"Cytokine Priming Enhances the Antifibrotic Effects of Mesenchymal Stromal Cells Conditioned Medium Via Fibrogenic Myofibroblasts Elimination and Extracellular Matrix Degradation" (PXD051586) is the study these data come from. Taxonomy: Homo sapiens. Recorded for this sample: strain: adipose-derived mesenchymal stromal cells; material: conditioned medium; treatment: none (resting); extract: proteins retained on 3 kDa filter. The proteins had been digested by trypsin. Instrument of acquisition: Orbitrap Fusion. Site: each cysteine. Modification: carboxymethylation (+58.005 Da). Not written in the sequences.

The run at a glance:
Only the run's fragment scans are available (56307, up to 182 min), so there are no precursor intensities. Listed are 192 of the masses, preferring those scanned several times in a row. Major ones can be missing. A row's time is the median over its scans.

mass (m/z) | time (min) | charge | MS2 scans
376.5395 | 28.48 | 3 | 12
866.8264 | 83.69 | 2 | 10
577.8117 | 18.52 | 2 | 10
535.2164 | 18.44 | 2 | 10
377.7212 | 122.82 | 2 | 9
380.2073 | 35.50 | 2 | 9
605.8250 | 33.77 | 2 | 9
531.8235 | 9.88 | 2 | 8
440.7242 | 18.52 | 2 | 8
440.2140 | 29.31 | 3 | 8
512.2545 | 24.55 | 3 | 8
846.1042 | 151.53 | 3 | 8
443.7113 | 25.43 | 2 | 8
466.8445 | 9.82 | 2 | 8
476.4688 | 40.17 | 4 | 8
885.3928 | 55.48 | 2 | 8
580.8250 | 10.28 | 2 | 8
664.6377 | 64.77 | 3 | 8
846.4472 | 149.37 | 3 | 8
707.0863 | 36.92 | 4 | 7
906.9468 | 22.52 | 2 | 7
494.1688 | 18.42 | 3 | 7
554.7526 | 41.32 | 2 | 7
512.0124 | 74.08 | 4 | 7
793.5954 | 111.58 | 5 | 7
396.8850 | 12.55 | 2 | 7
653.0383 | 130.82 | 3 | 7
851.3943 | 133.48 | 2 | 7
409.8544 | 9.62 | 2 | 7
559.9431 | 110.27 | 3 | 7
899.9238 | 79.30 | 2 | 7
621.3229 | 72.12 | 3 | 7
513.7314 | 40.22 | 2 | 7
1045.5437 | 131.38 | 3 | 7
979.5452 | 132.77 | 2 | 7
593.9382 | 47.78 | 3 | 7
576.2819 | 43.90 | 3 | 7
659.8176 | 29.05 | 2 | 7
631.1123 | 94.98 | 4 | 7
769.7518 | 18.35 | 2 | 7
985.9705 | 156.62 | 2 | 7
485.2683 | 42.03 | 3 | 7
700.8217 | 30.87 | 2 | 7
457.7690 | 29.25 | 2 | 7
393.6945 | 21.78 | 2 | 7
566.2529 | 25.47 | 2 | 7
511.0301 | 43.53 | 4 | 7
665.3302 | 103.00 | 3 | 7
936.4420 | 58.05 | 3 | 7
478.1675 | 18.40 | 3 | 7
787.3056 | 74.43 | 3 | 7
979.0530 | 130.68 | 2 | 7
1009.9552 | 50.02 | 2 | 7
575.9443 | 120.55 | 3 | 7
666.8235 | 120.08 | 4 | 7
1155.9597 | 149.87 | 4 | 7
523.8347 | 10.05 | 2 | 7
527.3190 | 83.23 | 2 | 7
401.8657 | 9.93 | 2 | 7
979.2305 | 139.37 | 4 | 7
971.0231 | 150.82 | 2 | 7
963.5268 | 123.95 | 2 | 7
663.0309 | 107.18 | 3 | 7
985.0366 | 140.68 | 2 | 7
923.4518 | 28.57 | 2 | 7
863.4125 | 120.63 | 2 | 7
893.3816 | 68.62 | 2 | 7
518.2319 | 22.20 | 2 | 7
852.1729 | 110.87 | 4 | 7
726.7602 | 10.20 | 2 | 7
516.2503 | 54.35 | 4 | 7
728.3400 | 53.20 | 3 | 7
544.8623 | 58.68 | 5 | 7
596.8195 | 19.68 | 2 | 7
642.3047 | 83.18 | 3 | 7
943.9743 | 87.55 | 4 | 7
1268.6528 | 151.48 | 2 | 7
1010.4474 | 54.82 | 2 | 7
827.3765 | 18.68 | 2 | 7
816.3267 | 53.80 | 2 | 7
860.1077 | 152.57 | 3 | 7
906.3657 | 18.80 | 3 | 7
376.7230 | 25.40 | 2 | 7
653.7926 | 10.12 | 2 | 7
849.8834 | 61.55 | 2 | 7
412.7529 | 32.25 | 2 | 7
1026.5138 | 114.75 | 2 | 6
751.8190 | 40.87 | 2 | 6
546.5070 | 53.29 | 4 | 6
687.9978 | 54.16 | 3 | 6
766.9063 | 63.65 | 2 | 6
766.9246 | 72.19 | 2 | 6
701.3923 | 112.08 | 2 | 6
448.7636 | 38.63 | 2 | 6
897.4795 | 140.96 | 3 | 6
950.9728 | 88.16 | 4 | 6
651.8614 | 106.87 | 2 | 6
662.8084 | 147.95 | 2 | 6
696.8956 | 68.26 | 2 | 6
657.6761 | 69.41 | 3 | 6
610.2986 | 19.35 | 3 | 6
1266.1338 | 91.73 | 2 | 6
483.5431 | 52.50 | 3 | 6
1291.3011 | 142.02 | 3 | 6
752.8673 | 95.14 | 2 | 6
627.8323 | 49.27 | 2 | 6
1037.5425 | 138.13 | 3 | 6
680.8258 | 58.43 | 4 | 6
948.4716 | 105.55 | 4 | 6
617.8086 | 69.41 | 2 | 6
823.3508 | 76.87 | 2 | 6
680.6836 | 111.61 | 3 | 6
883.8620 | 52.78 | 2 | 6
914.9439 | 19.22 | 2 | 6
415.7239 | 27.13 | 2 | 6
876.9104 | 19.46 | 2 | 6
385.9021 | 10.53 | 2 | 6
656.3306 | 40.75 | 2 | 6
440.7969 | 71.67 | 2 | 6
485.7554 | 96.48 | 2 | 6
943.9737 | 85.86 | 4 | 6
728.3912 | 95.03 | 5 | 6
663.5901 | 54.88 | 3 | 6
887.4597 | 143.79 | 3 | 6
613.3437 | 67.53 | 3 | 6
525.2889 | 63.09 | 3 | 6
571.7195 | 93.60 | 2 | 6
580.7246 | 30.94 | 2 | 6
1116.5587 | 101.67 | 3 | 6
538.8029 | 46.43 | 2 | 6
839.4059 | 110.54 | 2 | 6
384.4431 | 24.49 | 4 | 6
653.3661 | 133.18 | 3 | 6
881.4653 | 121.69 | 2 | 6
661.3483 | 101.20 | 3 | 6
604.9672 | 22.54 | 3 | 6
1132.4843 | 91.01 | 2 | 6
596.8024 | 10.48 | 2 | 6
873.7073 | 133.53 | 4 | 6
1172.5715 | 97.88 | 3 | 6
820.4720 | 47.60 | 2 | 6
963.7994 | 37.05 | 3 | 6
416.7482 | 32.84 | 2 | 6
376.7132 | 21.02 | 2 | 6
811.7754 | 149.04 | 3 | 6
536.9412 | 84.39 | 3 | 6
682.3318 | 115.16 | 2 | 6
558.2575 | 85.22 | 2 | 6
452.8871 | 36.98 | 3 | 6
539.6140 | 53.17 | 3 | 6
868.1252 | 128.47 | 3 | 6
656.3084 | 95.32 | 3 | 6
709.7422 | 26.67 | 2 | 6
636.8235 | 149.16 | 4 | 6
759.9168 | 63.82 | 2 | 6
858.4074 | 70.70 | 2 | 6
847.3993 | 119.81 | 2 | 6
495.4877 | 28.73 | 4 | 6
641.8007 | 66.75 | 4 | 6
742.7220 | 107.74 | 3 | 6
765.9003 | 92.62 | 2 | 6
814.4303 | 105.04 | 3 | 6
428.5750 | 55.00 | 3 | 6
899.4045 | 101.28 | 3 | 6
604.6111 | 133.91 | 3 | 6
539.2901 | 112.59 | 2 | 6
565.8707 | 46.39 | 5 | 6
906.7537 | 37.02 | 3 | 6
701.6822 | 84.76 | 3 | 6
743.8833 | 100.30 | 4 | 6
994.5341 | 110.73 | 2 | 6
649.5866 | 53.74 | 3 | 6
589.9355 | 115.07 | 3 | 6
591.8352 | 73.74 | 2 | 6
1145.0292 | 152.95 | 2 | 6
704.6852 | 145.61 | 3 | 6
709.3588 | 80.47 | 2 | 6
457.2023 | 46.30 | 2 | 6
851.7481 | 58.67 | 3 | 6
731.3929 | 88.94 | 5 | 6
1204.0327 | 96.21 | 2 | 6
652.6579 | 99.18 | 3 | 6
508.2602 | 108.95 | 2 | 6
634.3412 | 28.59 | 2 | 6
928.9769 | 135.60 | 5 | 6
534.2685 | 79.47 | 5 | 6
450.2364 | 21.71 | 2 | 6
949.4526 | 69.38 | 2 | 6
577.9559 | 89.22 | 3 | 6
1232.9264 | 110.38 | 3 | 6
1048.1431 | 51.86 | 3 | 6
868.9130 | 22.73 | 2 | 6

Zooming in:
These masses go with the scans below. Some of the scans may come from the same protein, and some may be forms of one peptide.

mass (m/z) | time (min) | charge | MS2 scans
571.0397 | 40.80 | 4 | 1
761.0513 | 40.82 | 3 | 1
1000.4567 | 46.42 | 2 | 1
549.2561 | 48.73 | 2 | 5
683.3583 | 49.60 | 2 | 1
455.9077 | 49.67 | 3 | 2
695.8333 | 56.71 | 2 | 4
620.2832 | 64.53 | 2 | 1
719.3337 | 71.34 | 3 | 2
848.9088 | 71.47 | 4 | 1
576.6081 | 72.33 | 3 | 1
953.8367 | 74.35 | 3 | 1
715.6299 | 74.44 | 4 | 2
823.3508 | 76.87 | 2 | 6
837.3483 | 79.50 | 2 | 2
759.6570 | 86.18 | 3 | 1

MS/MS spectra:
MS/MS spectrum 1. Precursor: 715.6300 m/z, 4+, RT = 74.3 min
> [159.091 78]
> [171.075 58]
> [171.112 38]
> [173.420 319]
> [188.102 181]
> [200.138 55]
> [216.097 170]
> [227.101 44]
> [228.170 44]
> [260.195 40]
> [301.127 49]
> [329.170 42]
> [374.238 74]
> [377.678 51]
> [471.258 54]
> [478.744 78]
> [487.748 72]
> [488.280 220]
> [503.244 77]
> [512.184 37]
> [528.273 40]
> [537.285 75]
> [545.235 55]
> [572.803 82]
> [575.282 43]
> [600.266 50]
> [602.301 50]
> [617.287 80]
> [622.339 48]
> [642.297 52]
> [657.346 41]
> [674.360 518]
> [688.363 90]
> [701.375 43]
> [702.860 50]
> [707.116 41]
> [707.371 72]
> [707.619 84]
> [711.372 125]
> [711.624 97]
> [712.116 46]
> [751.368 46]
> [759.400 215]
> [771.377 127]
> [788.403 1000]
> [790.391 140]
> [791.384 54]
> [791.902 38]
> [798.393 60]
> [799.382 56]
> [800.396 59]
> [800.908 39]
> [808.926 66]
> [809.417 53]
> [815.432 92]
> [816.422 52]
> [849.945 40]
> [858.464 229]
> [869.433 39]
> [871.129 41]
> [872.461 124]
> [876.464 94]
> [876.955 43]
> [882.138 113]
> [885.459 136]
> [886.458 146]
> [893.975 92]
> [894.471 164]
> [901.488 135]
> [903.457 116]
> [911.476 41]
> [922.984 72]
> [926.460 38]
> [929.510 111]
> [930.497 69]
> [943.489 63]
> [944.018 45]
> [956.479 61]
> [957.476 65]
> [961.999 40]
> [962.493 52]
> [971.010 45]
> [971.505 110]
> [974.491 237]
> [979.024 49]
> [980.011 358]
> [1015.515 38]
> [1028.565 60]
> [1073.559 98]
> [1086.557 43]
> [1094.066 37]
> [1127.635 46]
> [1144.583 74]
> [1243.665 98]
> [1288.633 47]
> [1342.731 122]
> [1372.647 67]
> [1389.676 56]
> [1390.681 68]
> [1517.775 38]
Peaks accounted for: Imm-W = 159.09 | int AV = 171.11 | a2 = 188.10 | b2 = 216.10 | int PE = 227.10 | int VK = 228.17 | y2 = 260.20 | int NW = 301.13 | y5-NH3^2 = 329.17 | y3 = 374.24 | y4-NH3 = 471.26 | b9-H2O^2 = 478.74 | b9^2 = 487.75 | y4 = 488.28 | b10-H2O^2 = 528.27 | b10^2 = 537.29 | b11^2 = 572.80 | int PEKGY = 575.28 | b12^2 = 622.34 | y5-NH3 = 657.35 | y5 = 674.36 | int PEKGYL = 688.36 | p-NH3^4 = 711.37 | p-NH3^4 M+1 = 711.62 | y13^2 = 759.40 | y6-NH3 = 771.38 | y6 = 788.40 | y14-NH3^2 = 800.40 | y14^2 = 808.93 | y15-NH3^2 = 849.95 | y15^2 = 858.46 | y24^3 = 882.14 | b8-H2O = 885.46 | b8-H2O M+1 = 886.46 | y16^2 = 893.98 | y16^2 M+1 = 894.47 | y7 = 901.49 | b8 = 903.46 | b18^2 = 922.98 | b9-H2O = 956.48 | b9-NH3 = 957.48 | b19-H2O^2 = 971.01 | b19-NH3^2 = 971.51 | b9 = 974.49 | y18^2 = 979.02 | b19^2 = 980.01 | y8 = 1015.52 | b10 = 1073.56 | y9 = 1086.56 | b11 = 1144.58 | b12 = 1243.67 | y11 = 1288.63 | b13 = 1342.73 | y12-NH3 = 1372.65 | y12 = 1389.68 | y12 M+1 = 1390.68 | y13 = 1517.78
Suggested sequence: NTPEKGYLAVAVVKTSDANINWNNLK (confidence 99%)
Protein: Serotransferrin (TF, Q29443, Bos taurus), a common contaminant

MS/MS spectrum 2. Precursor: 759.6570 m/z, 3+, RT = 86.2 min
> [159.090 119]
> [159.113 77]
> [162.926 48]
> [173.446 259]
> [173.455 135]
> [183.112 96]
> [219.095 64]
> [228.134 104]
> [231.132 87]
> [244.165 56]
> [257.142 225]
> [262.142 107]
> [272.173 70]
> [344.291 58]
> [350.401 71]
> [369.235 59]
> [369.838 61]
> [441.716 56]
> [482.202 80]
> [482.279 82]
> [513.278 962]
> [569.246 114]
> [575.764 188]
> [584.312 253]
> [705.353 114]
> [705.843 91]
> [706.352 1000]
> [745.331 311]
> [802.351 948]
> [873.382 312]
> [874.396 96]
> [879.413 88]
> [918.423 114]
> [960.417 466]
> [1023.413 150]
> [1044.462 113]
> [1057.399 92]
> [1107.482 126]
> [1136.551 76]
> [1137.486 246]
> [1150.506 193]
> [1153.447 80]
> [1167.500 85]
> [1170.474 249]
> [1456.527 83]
Peaks accounted for: b2 = 228.13 | y5^2 = 257.14 | y2 = 272.17 | y5 = 513.28 | y6 = 584.31 | y7 = 745.33 | y8 = 802.35 | y9 = 873.38 | y10 = 960.42 | b8 = 1023.41 | y11 = 1107.48 | b9-NH3 = 1153.45 | b9 = 1170.47
Suggested sequence: INN(+0.98)CKFDEFFSAGCAPGSPR (confidence 80%); IN(+0.98)NCKFDEFFSAGCAPGSPR (confidence 10%)
Protein: Serotransferrin (TF, Q29443, Bos taurus), a common contaminant

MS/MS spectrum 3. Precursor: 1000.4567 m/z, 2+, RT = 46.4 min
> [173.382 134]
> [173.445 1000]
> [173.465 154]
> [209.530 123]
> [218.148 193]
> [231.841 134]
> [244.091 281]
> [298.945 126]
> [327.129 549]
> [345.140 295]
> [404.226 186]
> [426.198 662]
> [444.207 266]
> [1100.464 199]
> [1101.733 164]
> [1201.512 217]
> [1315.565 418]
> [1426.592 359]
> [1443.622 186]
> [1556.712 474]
Peaks accounted for: y2 = 218.15 | b2 = 244.09 | b3-H2O = 327.13 | b3 = 345.14 | y3 = 404.23 | b4-H2O = 426.20 | b4 = 444.21 | y10 = 1100.46 | y11 = 1201.51 | y12 = 1315.57 | y13-NH3 = 1426.59 | y13 = 1443.62 | y14 = 1556.71
Suggested sequence: DQTVIQNTD(-18.01)GNNNEAWAK (confidence 55%); DQTVIQNTDGNNNE(-18.01)AWAK (confidence 30%); something unlisted (confidence 15%)
Localization is not certain.
Protein: Serotransferrin (TF, Q29443, Bos taurus), a common contaminant, if the peptide is right

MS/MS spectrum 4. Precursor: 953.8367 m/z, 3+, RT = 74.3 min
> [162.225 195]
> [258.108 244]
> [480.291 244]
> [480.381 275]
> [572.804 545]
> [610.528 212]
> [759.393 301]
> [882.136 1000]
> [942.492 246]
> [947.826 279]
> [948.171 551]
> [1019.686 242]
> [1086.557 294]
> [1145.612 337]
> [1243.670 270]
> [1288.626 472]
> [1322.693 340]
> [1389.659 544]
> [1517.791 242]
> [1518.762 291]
Same neutral mass as scan 1, at another charge and at about the same time. Recurring here: scan 1's b11^2, b12, y9, y11, y12, y13, y13^2 and y24^3.
Peaks accounted for: b11^2 = 572.80 | y13^2 = 759.39 | y24^3 = 882.14 | p-H2O^3 = 947.83 | p-NH3^3 = 948.17 | y9 = 1086.56 | y21^2 = 1145.61 | b12 = 1243.67 | y11 = 1288.63 | y24^2 = 1322.69 | y12 = 1389.66 | y13 = 1517.79
Suggested sequence: NTPEKGYLAVAVVKTSDANINWNNLK (confidence 90%)
Protein: Serotransferrin (TF, Q29443, Bos taurus), a common contaminant

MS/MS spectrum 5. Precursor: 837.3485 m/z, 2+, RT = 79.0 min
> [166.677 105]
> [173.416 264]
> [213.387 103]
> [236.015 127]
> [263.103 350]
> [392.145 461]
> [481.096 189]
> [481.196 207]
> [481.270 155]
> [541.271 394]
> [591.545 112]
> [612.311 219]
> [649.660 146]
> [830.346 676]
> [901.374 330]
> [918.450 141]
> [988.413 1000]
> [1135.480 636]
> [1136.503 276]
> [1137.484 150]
Peaks accounted for: b2 = 263.10 | b3 = 392.15 | y5 = 541.27 | y6 = 612.31 | y8 = 830.35 | b8 = 901.37 | y10 = 988.41 | y11 = 1135.48
Suggested sequence: FDEFFSAGCAPGS(+27.99)PR (confidence 85%); something unlisted (confidence 15%)
Protein: Serotransferrin (TF, Q29443, Bos taurus), a common contaminant

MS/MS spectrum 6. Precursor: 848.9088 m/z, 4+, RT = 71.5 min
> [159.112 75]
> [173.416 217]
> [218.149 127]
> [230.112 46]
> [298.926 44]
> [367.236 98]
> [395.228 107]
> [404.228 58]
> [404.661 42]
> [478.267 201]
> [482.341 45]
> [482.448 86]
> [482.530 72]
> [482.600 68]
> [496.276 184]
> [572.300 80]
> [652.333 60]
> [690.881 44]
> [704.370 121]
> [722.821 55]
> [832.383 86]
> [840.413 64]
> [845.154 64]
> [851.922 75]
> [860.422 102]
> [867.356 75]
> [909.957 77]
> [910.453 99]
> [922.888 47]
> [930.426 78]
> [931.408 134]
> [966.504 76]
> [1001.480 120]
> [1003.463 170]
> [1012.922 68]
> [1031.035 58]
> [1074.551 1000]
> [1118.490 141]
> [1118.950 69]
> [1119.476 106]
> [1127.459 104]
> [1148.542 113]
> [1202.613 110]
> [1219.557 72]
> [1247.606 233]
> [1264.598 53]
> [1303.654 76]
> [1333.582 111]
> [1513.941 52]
Peaks accounted for: no ion series assigned
Suggested sequence: no reliable match

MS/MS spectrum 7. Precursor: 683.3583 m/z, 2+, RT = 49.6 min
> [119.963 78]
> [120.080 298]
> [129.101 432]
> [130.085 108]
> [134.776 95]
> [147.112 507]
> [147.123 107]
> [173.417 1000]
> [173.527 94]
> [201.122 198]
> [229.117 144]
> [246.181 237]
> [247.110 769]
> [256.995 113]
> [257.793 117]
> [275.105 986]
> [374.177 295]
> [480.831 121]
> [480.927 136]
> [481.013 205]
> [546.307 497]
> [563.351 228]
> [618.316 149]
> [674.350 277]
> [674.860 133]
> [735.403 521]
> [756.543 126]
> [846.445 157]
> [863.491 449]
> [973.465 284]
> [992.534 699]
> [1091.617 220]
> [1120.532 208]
Peaks accounted for: Imm-F = 120.08 | y1-H2O = 129.10 | y1-NH3 = 130.09 | y1 = 147.11 | int VE-CO = 201.12 | int VE = 229.12 | y2 = 246.18 | a2 = 247.11 | b2 = 275.11 | b3 = 374.18 | y10^2 = 546.31 | y5 = 563.35 | p-H2O^2 = 674.35 | y7 = 735.40 | y8 = 863.49 | b9 = 973.47 | y9 = 992.53 | y10 = 1091.62 | b10 = 1120.53
Suggested sequence: CLVEKGDVAFVK (confidence 99%)
Protein: Serotransferrin (TF, Q29443, Bos taurus), a common contaminant

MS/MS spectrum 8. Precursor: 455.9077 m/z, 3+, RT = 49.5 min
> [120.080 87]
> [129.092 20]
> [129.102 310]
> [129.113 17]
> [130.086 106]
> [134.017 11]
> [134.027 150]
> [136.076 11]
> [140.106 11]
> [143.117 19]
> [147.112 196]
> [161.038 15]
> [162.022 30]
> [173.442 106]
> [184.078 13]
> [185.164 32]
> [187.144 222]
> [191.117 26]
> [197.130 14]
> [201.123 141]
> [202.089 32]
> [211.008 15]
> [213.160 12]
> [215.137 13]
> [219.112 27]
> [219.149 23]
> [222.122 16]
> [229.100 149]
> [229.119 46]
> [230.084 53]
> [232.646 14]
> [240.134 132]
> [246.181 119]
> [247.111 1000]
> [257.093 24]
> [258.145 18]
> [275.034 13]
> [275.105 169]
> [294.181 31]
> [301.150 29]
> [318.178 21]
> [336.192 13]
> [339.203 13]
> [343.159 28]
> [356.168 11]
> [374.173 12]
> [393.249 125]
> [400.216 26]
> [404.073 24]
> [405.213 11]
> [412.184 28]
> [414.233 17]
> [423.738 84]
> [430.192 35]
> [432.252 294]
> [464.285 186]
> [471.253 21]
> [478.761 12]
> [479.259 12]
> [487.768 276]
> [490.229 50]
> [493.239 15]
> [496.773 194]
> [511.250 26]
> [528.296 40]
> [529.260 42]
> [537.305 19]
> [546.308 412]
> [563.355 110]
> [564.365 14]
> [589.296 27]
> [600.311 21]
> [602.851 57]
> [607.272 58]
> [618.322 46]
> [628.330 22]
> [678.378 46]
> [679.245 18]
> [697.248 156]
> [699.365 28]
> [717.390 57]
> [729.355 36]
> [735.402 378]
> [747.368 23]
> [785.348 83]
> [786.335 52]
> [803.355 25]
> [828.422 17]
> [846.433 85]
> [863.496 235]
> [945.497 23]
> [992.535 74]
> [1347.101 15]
The same neutral mass as scan 7, in a different charge state and at about the same time. Recurring here: scan 7's b3, y1, y2, y5, y7, y8, y9 and y10^2.
Peaks accounted for: Imm-F = 120.08 | y1-H2O = 129.10 | y1-NH3 = 130.09 | a1 = 134.03 | y1 = 147.11 | int LV-CO = 185.16 | int AF-CO = 191.12 | y3^2 = 197.13 | int VE-CO = 201.12 | int LV = 213.16 | int AF = 219.11 | int VE = 229.12 | y4^2 = 232.65 | int EK-H2O = 240.13 | y2 = 246.18 | a2 = 247.11 | b2-H2O = 257.09 | int EK = 258.15 | b2 = 275.11 | int KGD = 301.15 | int VAF = 318.18 | int GDVA = 343.16 | b3 = 374.17 | y3 = 393.25 | int KGDV = 400.22 | int VEKG = 414.23 | y8-NH3^2 = 423.74 | int EKGD = 430.19 | y8^2 = 432.25 | y4 = 464.29 | y9-H2O^2 = 487.77 | y9^2 = 496.77 | y10-H2O^2 = 537.31 | y10^2 = 546.31 | y5 = 563.36 | y11^2 = 602.85 | y6 = 678.38 | y7-H2O = 717.39 | y7 = 735.40 | b7-H2O = 785.35 | b7-NH3 = 786.34 | b7 = 803.36 | y8 = 863.50 | y9 = 992.54
Suggested sequence: CLVEKGDVAFVK (confidence 99%)
Protein: Serotransferrin (TF, Q29443, Bos taurus), a common contaminant

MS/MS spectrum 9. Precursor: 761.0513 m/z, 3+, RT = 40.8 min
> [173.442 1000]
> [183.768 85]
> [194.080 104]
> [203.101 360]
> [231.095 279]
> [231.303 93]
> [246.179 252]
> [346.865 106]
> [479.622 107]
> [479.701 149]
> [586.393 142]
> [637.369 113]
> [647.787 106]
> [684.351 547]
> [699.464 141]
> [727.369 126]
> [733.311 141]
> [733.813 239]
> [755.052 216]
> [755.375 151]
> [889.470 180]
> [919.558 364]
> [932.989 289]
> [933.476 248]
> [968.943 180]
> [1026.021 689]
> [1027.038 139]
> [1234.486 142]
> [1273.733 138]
Peaks accounted for: a2 = 203.10 | b2 = 231.10 | y2 = 246.18 | y6 = 586.39 | y12^2 = 637.37 | y19^3 = 684.35 | y7 = 699.46 | p-H2O^3 = 755.05 | p-NH3^3 = 755.38 | y16^2 = 889.47 | y9 = 919.56 | y17^2 = 932.99 | b18^2 = 968.94 | y19^2 = 1026.02 | b11 = 1234.49 | y12 = 1273.73
Suggested sequence: TEGESCKNTPEKGYLAVAVVK (confidence 99%)
Protein: Serotransferrin (TF, Q29443, Bos taurus), a common contaminant

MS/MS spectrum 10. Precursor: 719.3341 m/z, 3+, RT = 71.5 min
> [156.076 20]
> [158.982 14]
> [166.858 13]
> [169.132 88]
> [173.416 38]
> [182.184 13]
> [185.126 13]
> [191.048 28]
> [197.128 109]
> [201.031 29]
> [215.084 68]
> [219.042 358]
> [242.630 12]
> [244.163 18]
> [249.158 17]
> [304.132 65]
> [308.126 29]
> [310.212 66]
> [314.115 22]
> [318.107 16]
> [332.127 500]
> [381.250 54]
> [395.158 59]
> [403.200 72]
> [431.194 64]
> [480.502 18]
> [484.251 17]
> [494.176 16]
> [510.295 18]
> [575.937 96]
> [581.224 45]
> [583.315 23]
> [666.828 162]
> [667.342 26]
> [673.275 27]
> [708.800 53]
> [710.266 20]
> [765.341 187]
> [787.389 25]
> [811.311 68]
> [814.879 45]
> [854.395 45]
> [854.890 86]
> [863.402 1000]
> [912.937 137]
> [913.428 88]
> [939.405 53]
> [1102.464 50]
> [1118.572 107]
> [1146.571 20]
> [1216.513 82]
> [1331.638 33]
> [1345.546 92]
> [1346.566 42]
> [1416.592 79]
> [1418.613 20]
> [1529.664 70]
Peaks accounted for: int VP-CO = 169.13 | int LA = 185.13 | a2 = 191.05 | int VP = 197.13 | b2-H2O = 201.03 | b2 = 219.04 | a3 = 304.13 | y2 = 308.13 | int LVP = 310.21 | b3-H2O = 314.12 | b3 = 332.13 | int PVLA = 381.25 | y3 = 395.16 | a4 = 403.20 | b4 = 431.19 | y5 = 581.22 | y11^2 = 673.28 | y12^2 = 708.80 | y6 = 710.27 | y13^2 = 765.34 | y7 = 811.31 | y14^2 = 814.88 | y15-H2O^2 = 854.40 | y15-NH3^2 = 854.89 | y15^2 = 863.40 | y16^2 = 912.94 | y8 = 939.41 | y9 = 1102.46 | y10 = 1216.51 | y11 = 1345.55 | y12 = 1416.59 | y13 = 1529.66
Suggested sequence: CGLVPVLAENYKTEGESCK (confidence 99%)
Protein: Serotransferrin (TF, Q29443, Bos taurus), a common contaminant

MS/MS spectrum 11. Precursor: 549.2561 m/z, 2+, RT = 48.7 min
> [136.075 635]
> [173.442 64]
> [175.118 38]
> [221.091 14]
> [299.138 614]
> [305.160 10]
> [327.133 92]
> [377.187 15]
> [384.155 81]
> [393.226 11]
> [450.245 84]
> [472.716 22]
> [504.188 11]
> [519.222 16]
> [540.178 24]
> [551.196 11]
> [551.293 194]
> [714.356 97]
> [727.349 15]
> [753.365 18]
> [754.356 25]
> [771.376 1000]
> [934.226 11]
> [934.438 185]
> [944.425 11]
Peaks accounted for: Imm-Y = 136.08 | y1 = 175.12 | int YG = 221.09 | a2 = 299.14 | y2-NH3 = 305.16 | b2 = 327.13 | y7-H2O^2 = 377.19 | b3 = 384.16 | y3 = 393.23 | y4 = 450.25 | y5 = 551.29 | y6 = 714.36 | y7-H2O = 753.37 | y7-NH3 = 754.36 | y7 = 771.38 | y8 = 934.44
Suggested sequence: YYGYTGAFR (confidence 99%)
Protein: Serotransferrin (TF, Q29443, Bos taurus) (or a close relative), a common contaminant

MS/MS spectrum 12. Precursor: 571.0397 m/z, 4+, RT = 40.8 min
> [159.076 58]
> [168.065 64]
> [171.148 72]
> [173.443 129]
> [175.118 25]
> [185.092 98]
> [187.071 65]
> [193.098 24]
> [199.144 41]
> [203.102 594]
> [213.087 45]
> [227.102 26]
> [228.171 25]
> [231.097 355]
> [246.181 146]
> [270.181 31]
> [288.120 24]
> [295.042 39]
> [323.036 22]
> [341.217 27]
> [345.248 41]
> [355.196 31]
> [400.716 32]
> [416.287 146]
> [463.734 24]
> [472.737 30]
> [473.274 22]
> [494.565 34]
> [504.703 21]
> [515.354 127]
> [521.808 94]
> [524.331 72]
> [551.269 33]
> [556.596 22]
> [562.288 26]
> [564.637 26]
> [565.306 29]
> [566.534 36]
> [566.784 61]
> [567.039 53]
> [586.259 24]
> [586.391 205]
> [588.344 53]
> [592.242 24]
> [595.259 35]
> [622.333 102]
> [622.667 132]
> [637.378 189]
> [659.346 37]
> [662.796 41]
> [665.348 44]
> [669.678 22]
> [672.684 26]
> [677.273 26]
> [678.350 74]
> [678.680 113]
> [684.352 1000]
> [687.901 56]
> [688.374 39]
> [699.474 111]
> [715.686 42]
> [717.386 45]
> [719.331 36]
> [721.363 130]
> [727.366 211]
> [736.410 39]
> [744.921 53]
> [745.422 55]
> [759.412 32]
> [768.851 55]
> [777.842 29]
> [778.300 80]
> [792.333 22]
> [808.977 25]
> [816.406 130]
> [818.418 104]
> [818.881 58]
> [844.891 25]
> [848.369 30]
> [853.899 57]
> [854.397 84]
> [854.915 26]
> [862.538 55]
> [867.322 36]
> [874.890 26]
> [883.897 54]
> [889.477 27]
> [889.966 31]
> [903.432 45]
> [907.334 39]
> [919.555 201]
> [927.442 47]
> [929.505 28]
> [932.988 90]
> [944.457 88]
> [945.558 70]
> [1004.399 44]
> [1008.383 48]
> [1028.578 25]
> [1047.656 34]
The same neutral mass as scan 9, at another charge and at about the same time. Recurring here: scan 9's y2, y6, y7, y9, y12^2, y16^2, y17^2 and y19^3.
Peaks accounted for: int EG-CO = 159.08 | int VV-CO = 171.15 | int EG = 187.07 | int VV = 199.14 | a2 = 203.10 | b2-H2O = 213.09 | int PE = 227.10 | y2-H2O = 228.17 | b2 = 231.10 | y2 = 246.18 | int VAV = 270.18 | b3 = 288.12 | int AVAV = 341.22 | y3 = 345.25 | int PEK = 355.20 | y4 = 416.29 | b9^2 = 504.70 | y5 = 515.35 | y10^2 = 524.33 | p-H2O^4 = 566.53 | p-NH3^4 = 566.78 | p-NH3^4 M+1 = 567.04 | y6 = 586.39 | y17^3 = 622.33 | y17^3 M+1 = 622.67 | y12^2 = 637.38 | y18^3 = 665.35 | y19^3 = 684.35 | y13^2 = 687.90 | y7 = 699.47 | y20^3 = 727.37 | y14-NH3^2 = 736.41 | y14^2 = 744.92 | y14^2 M+1 = 745.42 | y15^2 = 808.98 | b15^2 = 848.37 | y8 = 862.54 | b16-H2O^2 = 874.89 | b16^2 = 883.90 | y16^2 = 889.48 | b8 = 907.33 | y9 = 919.56 | y17^2 = 932.99 | b9 = 1008.38 | y10 = 1047.66
Suggested sequence: TEGESCKNTPEKGYLAVAVVK (confidence 99%)
Protein: Serotransferrin (TF, Q29443, Bos taurus), a common contaminant

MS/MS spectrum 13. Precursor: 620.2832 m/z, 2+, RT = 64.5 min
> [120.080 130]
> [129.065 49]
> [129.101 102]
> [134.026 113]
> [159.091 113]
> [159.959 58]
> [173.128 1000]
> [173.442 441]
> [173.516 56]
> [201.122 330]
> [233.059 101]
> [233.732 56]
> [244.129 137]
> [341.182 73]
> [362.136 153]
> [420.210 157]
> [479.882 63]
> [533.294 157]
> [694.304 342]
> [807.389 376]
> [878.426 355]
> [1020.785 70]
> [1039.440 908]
Peaks accounted for: y1-H2O = 129.10 | a2 = 173.13 | b2 = 201.12 | int CA = 233.06 | b3 = 362.14 | y4 = 420.21 | y5 = 533.29 | y6 = 694.30 | y7 = 807.39 | y8 = 878.43 | y9 = 1039.44
Suggested sequence: SLCALCIGSEK (confidence 99%)
Protein: Serotransferrin (TF, Q29443, Bos taurus), a common contaminant

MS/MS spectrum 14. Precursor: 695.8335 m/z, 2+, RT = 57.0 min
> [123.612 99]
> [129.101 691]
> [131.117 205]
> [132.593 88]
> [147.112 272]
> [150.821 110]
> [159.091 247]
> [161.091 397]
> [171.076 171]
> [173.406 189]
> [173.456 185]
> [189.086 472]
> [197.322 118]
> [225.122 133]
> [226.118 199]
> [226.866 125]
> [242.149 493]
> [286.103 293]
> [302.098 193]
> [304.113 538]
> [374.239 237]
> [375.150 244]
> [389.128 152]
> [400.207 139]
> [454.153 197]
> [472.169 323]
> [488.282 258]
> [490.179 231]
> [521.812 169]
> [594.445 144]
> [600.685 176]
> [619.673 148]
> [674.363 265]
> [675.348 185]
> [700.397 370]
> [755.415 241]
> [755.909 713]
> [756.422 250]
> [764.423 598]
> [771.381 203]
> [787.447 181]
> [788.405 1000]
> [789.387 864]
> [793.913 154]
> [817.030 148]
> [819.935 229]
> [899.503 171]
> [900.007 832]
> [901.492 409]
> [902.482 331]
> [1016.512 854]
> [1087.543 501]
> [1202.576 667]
Against scan 1, this peptide measures about 1468.84 Da lighter. Recurring here: that scan's y3, y4, y5, y6 and y7.
Peaks accounted for: y1-H2O = 129.10 | y1 = 147.11 | Imm-W = 159.09 | a2 = 161.09 | b2-H2O = 171.08 | b2 = 189.09 | b3-H2O = 286.10 | int DAN(+0.98) = 302.10 | b3 = 304.11 | y3 = 374.24 | b4 = 375.15 | int SDAN(+0.98) = 389.13 | b5-H2O = 472.17 | y4 = 488.28 | b5 = 490.18 | y5 = 674.36 | y6-NH3 = 771.38 | y6 = 788.41 | y7 = 901.49 | y8 = 1016.51 | y9 = 1087.54 | y10 = 1202.58
Suggested sequence: TSDAN(+0.98)INWNNLK (confidence 95%)
Protein: Serotransferrin (TF, Q29443, Bos taurus), a common contaminant

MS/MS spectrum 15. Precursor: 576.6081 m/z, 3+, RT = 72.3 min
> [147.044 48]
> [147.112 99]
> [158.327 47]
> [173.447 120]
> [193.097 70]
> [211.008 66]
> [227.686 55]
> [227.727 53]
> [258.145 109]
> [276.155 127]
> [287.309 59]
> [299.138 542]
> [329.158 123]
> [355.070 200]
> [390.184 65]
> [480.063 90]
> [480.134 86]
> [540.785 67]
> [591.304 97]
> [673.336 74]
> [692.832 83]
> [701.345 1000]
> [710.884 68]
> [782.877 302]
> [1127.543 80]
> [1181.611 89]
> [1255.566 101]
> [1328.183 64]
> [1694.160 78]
Peaks accounted for: y1 = 147.11 | y2-H2O = 258.15 | y2 = 276.16 | a2 = 299.14 | y9^2 = 540.79 | y10^2 = 591.30 | y12-NH3^2 = 692.83 | y12^2 = 701.35 | y13^2 = 782.88 | y10 = 1181.61
Suggested sequence: YYGYTGAFRCLVEK (confidence 90%)
Protein: Serotransferrin (TF, Q29443, Bos taurus), a common contaminant

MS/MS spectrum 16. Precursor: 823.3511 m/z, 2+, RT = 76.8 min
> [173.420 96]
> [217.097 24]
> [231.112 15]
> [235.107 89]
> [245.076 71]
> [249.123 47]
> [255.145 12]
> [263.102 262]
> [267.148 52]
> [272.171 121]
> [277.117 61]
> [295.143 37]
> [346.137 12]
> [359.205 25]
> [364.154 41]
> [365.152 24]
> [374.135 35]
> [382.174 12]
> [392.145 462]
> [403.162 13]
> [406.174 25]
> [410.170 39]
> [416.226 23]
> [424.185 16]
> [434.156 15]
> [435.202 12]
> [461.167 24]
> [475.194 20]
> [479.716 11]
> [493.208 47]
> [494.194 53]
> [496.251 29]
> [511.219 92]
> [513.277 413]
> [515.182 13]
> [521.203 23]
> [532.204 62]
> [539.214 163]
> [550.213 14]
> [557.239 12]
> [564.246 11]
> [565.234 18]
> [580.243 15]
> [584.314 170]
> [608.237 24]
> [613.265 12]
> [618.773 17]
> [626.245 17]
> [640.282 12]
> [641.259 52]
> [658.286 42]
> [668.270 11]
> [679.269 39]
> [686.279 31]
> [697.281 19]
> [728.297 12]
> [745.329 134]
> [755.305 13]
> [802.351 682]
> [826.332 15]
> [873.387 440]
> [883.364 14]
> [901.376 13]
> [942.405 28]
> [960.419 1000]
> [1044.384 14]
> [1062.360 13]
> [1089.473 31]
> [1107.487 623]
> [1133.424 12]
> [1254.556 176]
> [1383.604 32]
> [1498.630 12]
Against scan 5, this peptide measures about 27.99 Da lighter. Recurring here: scan 5's b2, b3 and b8. Shifted by that mass: scan 5's y5 to 513.28, y6 to 584.31, y8 to 802.35, y10 to 960.42, y11 to 1107.49.
Peaks accounted for: a2 = 235.11 | int DE = 245.08 | int EF-CO = 249.12 | y2-NH3 = 255.15 | b2 = 263.10 | int FF-CO = 267.15 | y2 = 272.17 | int EF = 277.12 | int FF = 295.14 | y3 = 359.21 | a3 = 364.15 | b3-H2O = 374.14 | int FFS = 382.17 | b3 = 392.15 | int EFF-H2O = 406.17 | y4 = 416.23 | int EFF = 424.19 | y5-NH3 = 496.25 | a4 = 511.22 | y5 = 513.28 | b4-H2O = 521.20 | b4 = 539.21 | y6 = 584.31 | y12-H2O^2 = 618.77 | a5 = 658.29 | b5-H2O = 668.27 | b5 = 686.28 | y7-NH3 = 728.30 | y7 = 745.33 | b6-H2O = 755.31 | y8 = 802.35 | b7-H2O = 826.33 | y9 = 873.39 | b8-H2O = 883.36 | b8 = 901.38 | y10-H2O = 942.41 | y10 = 960.42 | b9-H2O = 1044.38 | y11-H2O = 1089.47 | y11 = 1107.49 | b10 = 1133.42 | y12 = 1254.56 | y13 = 1383.60 | y14 = 1498.63
Suggested sequence: FDEFFSAGCAPGSPR (confidence 99%)
Protein: Serotransferrin (TF, Q29443, Bos taurus), a common contaminant

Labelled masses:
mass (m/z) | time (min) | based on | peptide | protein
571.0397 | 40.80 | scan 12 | TEGESCKNTPEKGYLAVAVVK | TF of Bos taurus, a contaminant
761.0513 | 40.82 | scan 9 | TEGESCKNTPEKGYLAVAVVK | TF of Bos taurus, a contaminant
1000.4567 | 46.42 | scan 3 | DQTVIQNTD(-18.01)GNNNEAWAK (uncertain) | TF of Bos taurus, a contaminant, if the peptide is right
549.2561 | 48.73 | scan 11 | YYGYTGAFR | TF of Bos taurus (or a close relative), a contaminant
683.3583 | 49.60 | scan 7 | CLVEKGDVAFVK | TF of Bos taurus, a contaminant
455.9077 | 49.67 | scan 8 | CLVEKGDVAFVK | TF of Bos taurus, a contaminant
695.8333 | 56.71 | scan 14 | TSDAN(+0.98)INWNNLK | TF of Bos taurus, a contaminant
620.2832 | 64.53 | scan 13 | SLCALCIGSEK | TF of Bos taurus, a contaminant
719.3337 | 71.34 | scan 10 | CGLVPVLAENYKTEGESCK | TF of Bos taurus, a contaminant
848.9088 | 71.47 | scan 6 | not assigned | -
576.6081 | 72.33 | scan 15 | YYGYTGAFRCLVEK | TF of Bos taurus, a contaminant
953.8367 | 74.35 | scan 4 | NTPEKGYLAVAVVKTSDANINWNNLK | TF of Bos taurus, a contaminant
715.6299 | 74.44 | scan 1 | NTPEKGYLAVAVVKTSDANINWNNLK | TF of Bos taurus, a contaminant
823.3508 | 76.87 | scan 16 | FDEFFSAGCAPGSPR | TF of Bos taurus, a contaminant
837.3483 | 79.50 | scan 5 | FDEFFSAGCAPGS(+27.99)PR | TF of Bos taurus, a contaminant
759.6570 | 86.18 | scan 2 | INN(+0.98)CKFDEFFSAGCAPGSPR (uncertain) | TF of Bos taurus, a contaminant

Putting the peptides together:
- Scans 1, 2, 4, 5, 7, 8, 9, 10, 11, 12, 13, 14, 15 and 16: 10 peptides of Serotransferrin (TF, Q29443, Bos taurus), a common contaminant. These scans cover residues 424-468, 494-513, 516-526 and 540-560 of its 704 residues. 1 of the peptides could also come from a close relative. Scan 3 may belong here too.